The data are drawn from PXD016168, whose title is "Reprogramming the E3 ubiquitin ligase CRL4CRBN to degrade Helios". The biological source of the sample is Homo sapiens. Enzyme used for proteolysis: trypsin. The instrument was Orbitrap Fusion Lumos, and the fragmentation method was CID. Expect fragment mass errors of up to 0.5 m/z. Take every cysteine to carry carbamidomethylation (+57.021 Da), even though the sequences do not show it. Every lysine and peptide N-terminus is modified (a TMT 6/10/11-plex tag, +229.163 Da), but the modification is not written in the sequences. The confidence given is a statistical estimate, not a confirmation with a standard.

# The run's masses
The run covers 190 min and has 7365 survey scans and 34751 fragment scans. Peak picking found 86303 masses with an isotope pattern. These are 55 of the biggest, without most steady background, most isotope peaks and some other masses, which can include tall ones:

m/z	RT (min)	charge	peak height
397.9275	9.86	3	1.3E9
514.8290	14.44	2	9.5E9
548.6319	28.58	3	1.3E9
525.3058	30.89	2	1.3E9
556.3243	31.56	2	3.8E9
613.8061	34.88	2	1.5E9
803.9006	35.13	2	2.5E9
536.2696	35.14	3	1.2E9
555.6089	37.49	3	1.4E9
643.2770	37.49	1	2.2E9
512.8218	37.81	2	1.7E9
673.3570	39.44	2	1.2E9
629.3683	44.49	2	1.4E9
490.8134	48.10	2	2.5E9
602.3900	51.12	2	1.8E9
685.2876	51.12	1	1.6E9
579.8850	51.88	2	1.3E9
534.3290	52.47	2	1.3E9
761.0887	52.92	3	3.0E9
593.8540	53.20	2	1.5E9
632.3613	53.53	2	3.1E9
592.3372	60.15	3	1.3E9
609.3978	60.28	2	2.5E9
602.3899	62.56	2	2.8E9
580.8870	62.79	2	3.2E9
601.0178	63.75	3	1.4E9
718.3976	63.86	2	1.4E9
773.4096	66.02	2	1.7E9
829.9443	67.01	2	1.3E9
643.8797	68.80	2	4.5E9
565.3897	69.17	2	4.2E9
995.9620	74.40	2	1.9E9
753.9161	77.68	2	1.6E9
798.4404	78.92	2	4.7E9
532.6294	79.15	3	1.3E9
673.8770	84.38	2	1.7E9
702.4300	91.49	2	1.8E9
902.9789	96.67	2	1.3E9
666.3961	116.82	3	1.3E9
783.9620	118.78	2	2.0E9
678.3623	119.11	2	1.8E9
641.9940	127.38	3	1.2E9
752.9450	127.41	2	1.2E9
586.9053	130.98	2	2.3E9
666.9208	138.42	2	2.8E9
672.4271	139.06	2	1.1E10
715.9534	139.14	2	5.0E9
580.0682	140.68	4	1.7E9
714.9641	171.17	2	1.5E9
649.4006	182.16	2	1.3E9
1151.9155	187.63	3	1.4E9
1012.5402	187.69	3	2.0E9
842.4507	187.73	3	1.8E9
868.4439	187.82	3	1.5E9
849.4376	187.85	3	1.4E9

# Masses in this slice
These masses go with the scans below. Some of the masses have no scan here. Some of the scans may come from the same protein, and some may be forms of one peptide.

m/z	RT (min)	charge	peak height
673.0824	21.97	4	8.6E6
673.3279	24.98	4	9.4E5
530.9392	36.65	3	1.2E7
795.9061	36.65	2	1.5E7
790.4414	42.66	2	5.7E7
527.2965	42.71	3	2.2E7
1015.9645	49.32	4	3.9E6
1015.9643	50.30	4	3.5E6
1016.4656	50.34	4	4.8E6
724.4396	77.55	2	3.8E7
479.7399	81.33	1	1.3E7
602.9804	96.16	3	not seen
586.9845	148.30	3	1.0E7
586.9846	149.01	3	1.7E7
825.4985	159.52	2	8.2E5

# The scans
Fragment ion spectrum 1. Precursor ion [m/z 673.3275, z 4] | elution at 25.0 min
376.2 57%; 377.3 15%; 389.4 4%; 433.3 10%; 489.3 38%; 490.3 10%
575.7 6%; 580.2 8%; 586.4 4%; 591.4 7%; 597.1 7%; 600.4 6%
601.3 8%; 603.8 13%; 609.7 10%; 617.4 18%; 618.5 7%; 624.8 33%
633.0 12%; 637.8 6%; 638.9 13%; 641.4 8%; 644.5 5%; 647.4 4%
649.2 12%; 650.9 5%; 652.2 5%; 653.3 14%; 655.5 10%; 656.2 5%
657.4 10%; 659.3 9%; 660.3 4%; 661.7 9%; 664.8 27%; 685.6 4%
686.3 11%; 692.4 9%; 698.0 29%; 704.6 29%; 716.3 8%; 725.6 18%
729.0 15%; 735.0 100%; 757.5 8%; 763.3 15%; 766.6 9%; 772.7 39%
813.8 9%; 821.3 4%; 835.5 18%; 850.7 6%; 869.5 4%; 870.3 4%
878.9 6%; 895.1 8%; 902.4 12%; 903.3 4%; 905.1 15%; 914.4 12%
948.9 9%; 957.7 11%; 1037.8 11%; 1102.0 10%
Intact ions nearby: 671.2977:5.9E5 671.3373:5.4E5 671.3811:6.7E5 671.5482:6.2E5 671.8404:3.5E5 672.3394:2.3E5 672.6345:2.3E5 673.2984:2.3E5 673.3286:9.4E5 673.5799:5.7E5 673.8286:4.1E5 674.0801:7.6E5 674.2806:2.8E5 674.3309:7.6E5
Candidates: {"QNEN[Deamidated]GEYTDHLHSASCQIK": "very likely"}
Fragment assignments:
ion	m/z
y1	376.2
y2	489.3
y3	617.4
y4++	389.4
y11++	763.3
y12++	813.8
y13++	895.1
b3	601.3
b4	716.3
b6	902.4
b9++	641.4
b11++	766.6
b15++	957.7
b15+++	638.9
b16++	1037.8
b17+++	735.0
y3-NH3	600.4
b13-H2O++	869.5
b14-H2O++	905.1
b18+++ or y18-H2O+++	772.7
y1 isotope	377.3
y2 isotope	490.3
y3 isotope	618.5
b6 isotope	903.3

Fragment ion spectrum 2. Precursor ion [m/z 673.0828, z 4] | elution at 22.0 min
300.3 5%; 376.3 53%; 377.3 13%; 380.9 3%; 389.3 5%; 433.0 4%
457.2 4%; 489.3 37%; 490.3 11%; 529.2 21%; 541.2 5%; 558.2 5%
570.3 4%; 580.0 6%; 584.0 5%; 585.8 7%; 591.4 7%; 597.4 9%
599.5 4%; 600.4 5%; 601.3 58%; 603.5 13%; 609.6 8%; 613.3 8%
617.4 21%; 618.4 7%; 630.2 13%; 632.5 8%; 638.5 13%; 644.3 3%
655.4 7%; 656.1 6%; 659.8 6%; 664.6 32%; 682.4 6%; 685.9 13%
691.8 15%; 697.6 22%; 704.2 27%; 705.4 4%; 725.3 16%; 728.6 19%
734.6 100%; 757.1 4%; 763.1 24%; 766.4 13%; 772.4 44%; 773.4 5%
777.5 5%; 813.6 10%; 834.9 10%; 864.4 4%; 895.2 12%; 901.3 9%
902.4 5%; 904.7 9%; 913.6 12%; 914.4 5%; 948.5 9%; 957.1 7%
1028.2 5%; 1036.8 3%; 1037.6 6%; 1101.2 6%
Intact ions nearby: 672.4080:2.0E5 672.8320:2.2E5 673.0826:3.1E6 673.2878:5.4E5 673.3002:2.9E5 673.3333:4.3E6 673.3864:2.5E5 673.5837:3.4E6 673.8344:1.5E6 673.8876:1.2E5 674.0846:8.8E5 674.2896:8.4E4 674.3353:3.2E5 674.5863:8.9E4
Relative to scan 1, the neutral mass is about 0.98 Da lighter. Shared peaks include scan 1's b17+++, y1, y2, y3, y4++, y11++, y12++ and y13++.
Candidates: {"QNENGEYTDHLHSASCQIK": "near certain"}
Fragment assignments:
ion	m/z
y1	376.3
y2	489.3
y3	617.4
y4	777.5
y4++	389.3
y5	864.4
y11++	763.1
y12++	813.6
y13++	895.2
b3	601.3
b5	772.4
b6	901.3
b14++	913.6
b15++	957.1
b15+++	638.5
b16+++	691.8
b17+++	734.6
y3-H2O	599.5
y3-NH3	600.4
y1 isotope	377.3
y2 isotope	490.3
y3 isotope	618.4
b5 isotope	773.4
b6 isotope	902.4

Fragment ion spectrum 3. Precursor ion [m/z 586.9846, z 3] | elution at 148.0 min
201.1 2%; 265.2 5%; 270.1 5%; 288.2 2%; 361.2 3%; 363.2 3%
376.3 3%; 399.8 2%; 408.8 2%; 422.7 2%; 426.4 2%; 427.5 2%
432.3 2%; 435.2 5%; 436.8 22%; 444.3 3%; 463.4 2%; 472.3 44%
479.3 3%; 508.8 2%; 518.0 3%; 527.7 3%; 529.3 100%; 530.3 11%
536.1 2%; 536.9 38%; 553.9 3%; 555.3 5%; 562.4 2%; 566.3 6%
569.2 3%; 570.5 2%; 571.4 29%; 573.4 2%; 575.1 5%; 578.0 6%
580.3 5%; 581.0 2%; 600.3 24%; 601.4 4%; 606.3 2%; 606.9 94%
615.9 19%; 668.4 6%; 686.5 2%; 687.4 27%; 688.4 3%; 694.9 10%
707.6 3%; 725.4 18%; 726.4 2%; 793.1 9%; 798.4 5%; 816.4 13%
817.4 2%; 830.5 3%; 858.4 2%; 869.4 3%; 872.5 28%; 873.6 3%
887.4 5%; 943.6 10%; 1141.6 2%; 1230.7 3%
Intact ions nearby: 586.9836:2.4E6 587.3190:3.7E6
Candidates: {"PVELGFAESAPAWR": "near certain"}
Fragment assignments:
ion	m/z
y2	361.2
y3	432.3
y4	529.3
y4++	265.2
y5	600.3
y6	687.4
y7	816.4
y7++	408.8
y8	887.4
y8++	444.3
y9++	518.0
b2	426.4
b3	555.3
b4	668.4
b5	725.4
b6	872.5
b6++	436.8
b7	943.6
b7++	472.3
b8++	536.9
b10	1230.7
b10++	615.9
b13++	793.1
y7-H2O	798.4
y7-H2O++	399.8
y8-H2O++	435.2
y9-H2O++	508.8
b7-H2O++	463.4
b9-H2O++	571.4
b10-H2O++	606.9
y4 isotope	530.3
y5 isotope	601.4
y6 isotope	688.4
b5 isotope	726.4
y7 isotope	817.4
b6 isotope	873.6

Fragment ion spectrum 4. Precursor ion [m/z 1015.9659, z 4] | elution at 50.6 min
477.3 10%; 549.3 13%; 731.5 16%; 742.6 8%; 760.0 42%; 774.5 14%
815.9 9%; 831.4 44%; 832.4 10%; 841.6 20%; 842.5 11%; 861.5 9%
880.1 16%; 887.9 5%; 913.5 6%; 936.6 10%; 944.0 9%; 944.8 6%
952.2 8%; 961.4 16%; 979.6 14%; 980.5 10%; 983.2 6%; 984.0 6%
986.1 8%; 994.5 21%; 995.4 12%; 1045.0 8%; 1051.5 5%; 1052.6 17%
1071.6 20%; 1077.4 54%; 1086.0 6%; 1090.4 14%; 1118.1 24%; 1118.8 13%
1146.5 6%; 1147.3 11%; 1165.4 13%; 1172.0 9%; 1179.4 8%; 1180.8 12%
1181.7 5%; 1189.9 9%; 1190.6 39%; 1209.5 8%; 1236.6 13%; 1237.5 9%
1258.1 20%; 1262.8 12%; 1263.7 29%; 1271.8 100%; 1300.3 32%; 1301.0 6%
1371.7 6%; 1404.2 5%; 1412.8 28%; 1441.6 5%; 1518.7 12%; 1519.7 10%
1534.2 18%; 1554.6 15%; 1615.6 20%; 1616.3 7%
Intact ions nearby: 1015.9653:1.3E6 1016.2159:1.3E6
Candidates: {"QPSGGQIHTGM[Oxidation]GSYQQNSMGSYGPQGGQYGPQGGYPR as its M+1 isotope": "likely", "QPSGGQIHTGMGSYQQNSM[Oxidation]GSYGPQGGQYGPQGGYPR as its M+1 isotope": "long shot"}
Fragment assignments, taking the likeliest candidate:
ion	m/z
y5	549.3
y7	774.5
y8	831.4
y9	994.5
y11	1179.4
y12	1236.6
y14++	731.5
y15	1518.7
y15++	760.0
y16++	841.6
y18++	913.5
b13++	742.6
b15++	887.9
b16++	952.2
b18++	1052.6
b19++	1118.1
b20++	1146.5
b21++	1189.9
b22++	1271.8
b23++	1300.3
b25++	1412.8
b26++	1441.6
b28++	1534.2
b29++	1615.6
b22-H2O++	1262.8
y8 isotope	832.4
y9 isotope	995.4
y12 isotope	1237.5
y15 isotope	1519.7

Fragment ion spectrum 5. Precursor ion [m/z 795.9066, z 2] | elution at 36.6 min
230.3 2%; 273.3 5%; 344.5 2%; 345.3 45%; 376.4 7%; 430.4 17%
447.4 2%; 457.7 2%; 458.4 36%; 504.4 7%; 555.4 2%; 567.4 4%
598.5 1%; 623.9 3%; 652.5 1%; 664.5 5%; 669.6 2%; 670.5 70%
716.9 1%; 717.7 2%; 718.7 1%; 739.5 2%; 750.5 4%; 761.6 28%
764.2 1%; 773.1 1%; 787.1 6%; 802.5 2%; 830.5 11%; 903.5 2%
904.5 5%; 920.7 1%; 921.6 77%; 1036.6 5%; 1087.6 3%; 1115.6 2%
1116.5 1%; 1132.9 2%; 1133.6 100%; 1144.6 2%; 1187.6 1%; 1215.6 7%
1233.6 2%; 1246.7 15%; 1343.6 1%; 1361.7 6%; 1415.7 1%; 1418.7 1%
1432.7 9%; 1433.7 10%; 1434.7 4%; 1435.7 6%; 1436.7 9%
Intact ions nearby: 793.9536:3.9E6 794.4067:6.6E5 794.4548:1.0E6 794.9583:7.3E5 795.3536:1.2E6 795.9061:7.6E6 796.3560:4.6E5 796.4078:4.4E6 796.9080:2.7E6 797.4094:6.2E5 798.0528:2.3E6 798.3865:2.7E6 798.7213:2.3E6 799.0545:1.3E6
Candidates: {"DIPDCPCGAK": "near certain"}
Fragment assignments:
ion	m/z
y1	376.4
y2	447.4
y3	504.4
y4	664.5
y5	761.6
y6	921.6
y7	1036.6
y8	1133.6
y8++	567.4
y9	1246.7
y9++	623.9
b1	345.3
b2	458.4
b3	555.4
b4	670.5
b5	830.5
b7	1087.6
b8	1144.6
b9	1215.6
y6-H2O	903.5
y6-NH3	904.5
y8-H2O	1115.6
a5	802.5
a2 or y2-NH3	430.4
precursor-H2O++	787.1

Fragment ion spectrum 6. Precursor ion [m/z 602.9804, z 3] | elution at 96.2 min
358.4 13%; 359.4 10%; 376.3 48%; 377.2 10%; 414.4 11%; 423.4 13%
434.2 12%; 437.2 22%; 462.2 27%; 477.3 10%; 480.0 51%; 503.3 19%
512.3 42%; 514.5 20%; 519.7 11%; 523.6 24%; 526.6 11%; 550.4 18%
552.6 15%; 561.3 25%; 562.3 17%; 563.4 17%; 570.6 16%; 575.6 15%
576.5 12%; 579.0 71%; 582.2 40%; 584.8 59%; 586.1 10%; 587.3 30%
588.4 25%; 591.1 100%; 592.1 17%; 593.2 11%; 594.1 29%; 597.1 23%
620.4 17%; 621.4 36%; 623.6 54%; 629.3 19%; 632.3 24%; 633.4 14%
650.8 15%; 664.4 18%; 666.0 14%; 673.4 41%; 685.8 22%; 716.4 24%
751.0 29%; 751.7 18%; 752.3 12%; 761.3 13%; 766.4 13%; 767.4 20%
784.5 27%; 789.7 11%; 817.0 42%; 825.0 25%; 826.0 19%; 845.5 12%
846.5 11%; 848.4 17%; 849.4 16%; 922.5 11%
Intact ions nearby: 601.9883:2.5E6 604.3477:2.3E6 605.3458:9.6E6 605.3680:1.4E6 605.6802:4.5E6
Candidates: {"SEFASGNTYALYVR": "very likely"}
Fragment assignments:
ion	m/z
y3	437.2
y4	550.4
y5	621.4
y6	784.5
b4	664.4
b7	922.5
b8++	512.3
b10++	629.3
b13++	817.0
y6-H2O	766.4
b9-H2O++	584.8
b12++ or y6-NH3	767.4

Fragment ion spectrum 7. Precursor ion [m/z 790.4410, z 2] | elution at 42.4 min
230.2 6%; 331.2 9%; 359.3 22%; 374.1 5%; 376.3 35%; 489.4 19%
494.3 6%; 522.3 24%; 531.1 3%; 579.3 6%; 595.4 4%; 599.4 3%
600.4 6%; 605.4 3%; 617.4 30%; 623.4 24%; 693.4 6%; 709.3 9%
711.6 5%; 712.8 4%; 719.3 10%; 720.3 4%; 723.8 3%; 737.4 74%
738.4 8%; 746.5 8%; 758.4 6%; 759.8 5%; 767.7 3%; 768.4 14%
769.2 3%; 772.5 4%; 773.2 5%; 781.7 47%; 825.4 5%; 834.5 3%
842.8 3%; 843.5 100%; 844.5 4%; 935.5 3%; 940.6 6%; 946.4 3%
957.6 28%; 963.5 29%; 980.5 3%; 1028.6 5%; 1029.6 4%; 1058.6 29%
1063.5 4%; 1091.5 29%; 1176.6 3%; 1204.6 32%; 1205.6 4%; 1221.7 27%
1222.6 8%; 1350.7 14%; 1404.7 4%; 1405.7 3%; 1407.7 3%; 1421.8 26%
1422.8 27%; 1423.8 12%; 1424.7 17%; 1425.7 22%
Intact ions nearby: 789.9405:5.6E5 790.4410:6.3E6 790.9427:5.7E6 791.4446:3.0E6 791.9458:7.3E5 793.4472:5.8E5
Candidates: {"EYTNPEQIK": "near certain"}
Fragment assignments:
ion	m/z
y1	376.3
y2	489.4
y3	617.4
y4	746.5
y5	843.5
y6	957.6
y7	1058.6
y8	1221.7
b1	359.3
b2	522.3
b3	623.4
b4	737.4
b5	834.5
b6	963.5
b7	1091.5
b8	1204.6
y3-H2O	599.4
y3-NH3	600.4
y5-H2O	825.4
y6-NH3	940.6
b3-H2O	605.4
b4-H2O	719.3
b6-NH3	946.4
a1	331.2
a2	494.3
a3	595.4
a4	709.3
a6	935.5
a7	1063.5
a8	1176.6
precursor-H2O++	781.7
b4 isotope	738.4
y5 isotope	844.5
b8 isotope	1205.6
y8 isotope	1222.6

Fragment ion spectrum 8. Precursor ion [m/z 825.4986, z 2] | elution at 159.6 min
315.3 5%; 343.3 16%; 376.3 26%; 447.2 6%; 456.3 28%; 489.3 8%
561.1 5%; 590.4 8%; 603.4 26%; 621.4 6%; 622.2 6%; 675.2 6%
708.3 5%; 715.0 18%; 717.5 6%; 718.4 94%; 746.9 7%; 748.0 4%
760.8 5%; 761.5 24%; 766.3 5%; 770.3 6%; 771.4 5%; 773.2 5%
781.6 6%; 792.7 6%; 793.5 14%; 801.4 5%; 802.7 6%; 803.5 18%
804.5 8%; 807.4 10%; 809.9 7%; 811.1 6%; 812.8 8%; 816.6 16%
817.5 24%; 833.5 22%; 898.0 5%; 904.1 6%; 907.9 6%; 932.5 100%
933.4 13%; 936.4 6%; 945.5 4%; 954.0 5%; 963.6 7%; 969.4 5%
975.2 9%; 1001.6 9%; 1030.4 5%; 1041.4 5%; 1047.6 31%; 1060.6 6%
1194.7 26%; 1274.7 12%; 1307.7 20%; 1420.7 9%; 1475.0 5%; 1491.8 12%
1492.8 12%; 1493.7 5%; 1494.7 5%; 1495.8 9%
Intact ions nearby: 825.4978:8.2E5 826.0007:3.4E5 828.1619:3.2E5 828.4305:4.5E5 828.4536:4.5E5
Candidates: {"MKDVDNLK": "near certain"}
Fragment assignments:
ion	m/z
y1	376.3
y2	489.3
y3	603.4
y5	817.5
y6	932.5
b3	833.5
b5	1047.6
b7	1274.7
y4 or b2	718.4
precursor-H2O++	816.6
y6 isotope	933.4

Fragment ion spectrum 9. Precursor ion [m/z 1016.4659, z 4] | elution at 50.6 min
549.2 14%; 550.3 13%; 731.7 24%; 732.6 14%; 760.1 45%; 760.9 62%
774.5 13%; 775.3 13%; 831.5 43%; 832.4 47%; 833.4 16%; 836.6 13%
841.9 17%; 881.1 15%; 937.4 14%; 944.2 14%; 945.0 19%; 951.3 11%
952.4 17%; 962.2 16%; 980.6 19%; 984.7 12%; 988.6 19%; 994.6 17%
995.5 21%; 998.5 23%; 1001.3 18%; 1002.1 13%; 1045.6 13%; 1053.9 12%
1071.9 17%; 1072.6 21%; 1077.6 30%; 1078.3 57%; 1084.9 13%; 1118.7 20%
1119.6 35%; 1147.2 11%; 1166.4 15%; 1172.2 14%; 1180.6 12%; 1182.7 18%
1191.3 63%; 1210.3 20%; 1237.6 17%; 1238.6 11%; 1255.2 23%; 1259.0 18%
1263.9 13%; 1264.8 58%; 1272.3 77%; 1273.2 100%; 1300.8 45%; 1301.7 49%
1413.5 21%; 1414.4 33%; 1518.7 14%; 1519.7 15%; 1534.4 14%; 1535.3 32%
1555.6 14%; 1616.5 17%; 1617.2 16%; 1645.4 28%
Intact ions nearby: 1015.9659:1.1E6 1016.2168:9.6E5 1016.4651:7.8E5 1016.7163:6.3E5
Candidates: {"QPSGGQIHTGMGSYQQNSM[Oxidation]GSYGPQGGQYGPQGGYPR as its M+3 isotope": "long shot", "QPSGGQIHTGMGSYQQNSM[Oxidation]GSYGPQGGQYGPQ[Deamidated]GGYPR as its M+2 isotope": "long shot", "QPSGGQIHTGMGSYQQN[Deamidated]SM[Oxidation]GSYGPQGGQYGPQGGYPR as its M+2 isotope": "long shot", "QPSGGQIHTGMGSYQQNSM[Oxidation]GSYGPQGGQ[Deamidated]YGPQGGYPR as its M+2 isotope": "long shot"}
Fragment assignments, taking the likeliest candidate:
ion	m/z
y5	549.2
y7	774.5
y8	831.5
y9	994.6
y15	1518.7
y15++	760.1
b16++	944.2
b17++	1001.3
y15 isotope	1519.7

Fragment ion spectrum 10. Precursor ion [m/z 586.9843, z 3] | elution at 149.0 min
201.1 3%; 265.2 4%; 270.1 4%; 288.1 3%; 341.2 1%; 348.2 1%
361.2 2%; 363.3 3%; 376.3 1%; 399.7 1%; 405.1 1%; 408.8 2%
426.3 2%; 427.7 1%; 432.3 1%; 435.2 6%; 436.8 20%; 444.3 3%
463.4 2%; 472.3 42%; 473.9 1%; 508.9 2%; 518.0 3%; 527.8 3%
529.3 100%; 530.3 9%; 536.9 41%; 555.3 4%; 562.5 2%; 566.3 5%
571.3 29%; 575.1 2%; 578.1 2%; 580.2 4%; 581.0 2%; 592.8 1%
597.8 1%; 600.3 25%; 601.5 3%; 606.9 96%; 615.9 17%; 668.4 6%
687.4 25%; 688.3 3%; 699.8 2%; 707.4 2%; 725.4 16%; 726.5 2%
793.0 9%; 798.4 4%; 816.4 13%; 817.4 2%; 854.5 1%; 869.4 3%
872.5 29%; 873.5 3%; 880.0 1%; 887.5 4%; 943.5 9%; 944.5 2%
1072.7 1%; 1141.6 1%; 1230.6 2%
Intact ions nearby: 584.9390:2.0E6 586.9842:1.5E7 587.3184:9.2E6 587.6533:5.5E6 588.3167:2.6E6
Same precursor as scan 3. Recurring here: scan 3's y4++, y5, y6, y7, y7++, y8, y8++ and y9++.
Candidates: {"PVELGFAESAPAWR": "near certain"}
Fragment assignments:
ion	m/z
y4	529.3
y4++	265.2
y5	600.3
y6	687.4
y7	816.4
y7++	408.8
y8	887.5
y8++	444.3
y9++	518.0
b3	555.3
b4	668.4
b5	725.4
b6	872.5
b6++	436.8
b7	943.5
b7++	472.3
b8++	536.9
b9++	580.2
b10	1230.6
b10++	615.9
b12++	699.8
b13++	793.0
y7-H2O	798.4
y8-H2O	869.4
y8-H2O++	435.2
b8-H2O++	527.8
b9-H2O++	571.3
b10-H2O++	606.9
y4 isotope	530.3
y5 isotope	601.5
y6 isotope	688.3
b5 isotope	726.5
y7 isotope	817.4
b6 isotope	873.5
b7 isotope	944.5

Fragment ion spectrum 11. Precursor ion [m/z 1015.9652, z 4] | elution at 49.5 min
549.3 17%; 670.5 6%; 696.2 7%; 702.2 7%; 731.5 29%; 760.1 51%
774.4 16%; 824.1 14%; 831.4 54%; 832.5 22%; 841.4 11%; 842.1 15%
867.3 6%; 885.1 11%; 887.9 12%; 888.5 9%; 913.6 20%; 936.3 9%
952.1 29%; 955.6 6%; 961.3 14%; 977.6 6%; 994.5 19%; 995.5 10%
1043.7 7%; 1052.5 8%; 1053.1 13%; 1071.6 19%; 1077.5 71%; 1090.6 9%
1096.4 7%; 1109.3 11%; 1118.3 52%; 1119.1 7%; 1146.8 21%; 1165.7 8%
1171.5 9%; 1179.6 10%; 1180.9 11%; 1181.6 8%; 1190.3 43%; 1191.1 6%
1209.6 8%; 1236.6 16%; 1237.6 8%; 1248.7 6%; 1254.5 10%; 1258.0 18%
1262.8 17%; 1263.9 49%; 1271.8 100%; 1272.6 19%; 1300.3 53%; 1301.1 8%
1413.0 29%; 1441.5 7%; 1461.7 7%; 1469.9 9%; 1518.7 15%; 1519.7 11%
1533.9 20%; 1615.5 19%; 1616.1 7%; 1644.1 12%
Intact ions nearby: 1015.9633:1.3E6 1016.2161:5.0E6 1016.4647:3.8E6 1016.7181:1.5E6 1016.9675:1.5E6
Candidates: {"QPSGGQIHTGM[Oxidation]GSYQQNSMGSYGPQGGQYGPQGGYPR as its M+1 isotope": "very likely"}
Fragment assignments:
ion	m/z
y5	549.3
y7	774.4
y8	831.4
y9	994.5
y11	1179.6
y12	1236.6
y14	1461.7
y14++	731.5
y15	1518.7
y15++	760.1
y17++	885.1
y18++	913.6
b11++	670.5
b14++	824.1
b15++	887.9
b16++	952.1
b18++	1052.5
b19++	1118.3
b20++	1146.8
b21++	1190.3
b22++	1271.8
b23++	1300.3
b25++	1413.0
b26++	1441.5
b27++	1469.9
b28++	1533.9
b29++	1615.5
b30++	1644.1
y9-NH3	977.6
b18-H2O++	1043.7
b22-H2O++	1262.8
y8 isotope	832.5
y9 isotope	995.5
y12 isotope	1237.6
y15 isotope	1519.7

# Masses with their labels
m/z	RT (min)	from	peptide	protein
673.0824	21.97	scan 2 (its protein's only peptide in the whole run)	QNENGEYTDHLHSASCQIK	UBP1 (rests on one peptide)
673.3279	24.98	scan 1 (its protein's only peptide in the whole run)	QNEN[Deamidated]GEYTDHLHSASCQIK	UBP1 (rests on one peptide)
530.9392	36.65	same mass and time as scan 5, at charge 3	DIPDCPCGAK	PDCD2
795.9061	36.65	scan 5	DIPDCPCGAK	PDCD2
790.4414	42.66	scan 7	EYTNPEQIK	CHD1
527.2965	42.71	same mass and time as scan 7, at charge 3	EYTNPEQIK	CHD1
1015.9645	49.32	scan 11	QPSGGQIHTGM[Oxidation]GSYQQNSMGSYGPQGGQYGPQGGYPR as its M+1 isotope	ARID1A
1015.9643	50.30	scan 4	QPSGGQIHTGM[Oxidation]GSYQQNSMGSYGPQGGQYGPQGGYPR as its M+1 isotope (site uncertain)	ARID1A
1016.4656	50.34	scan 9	QPSGGQIHTGMGSYQQNSM[Oxidation]GSYGPQGGQYGPQGGYPR as its M+3 isotope (only a guess)	ARID1A, if the peptide is right
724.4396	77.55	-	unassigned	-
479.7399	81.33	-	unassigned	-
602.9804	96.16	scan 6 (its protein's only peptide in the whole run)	SEFASGNTYALYVR	CUL7 (rests on one peptide)
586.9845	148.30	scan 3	PVELGFAESAPAWR	PDCD2
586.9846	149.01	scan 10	PVELGFAESAPAWR	PDCD2
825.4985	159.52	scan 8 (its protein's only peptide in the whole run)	MKDVDNLK	UBXN2A (rests on one peptide)

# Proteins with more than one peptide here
- Scans 3, 5 and 10: 2 peptides of Programmed cell death protein 2 (PDCD2, Q16342). These scans cover residues 8-21 and 277-286 of its 344 residues.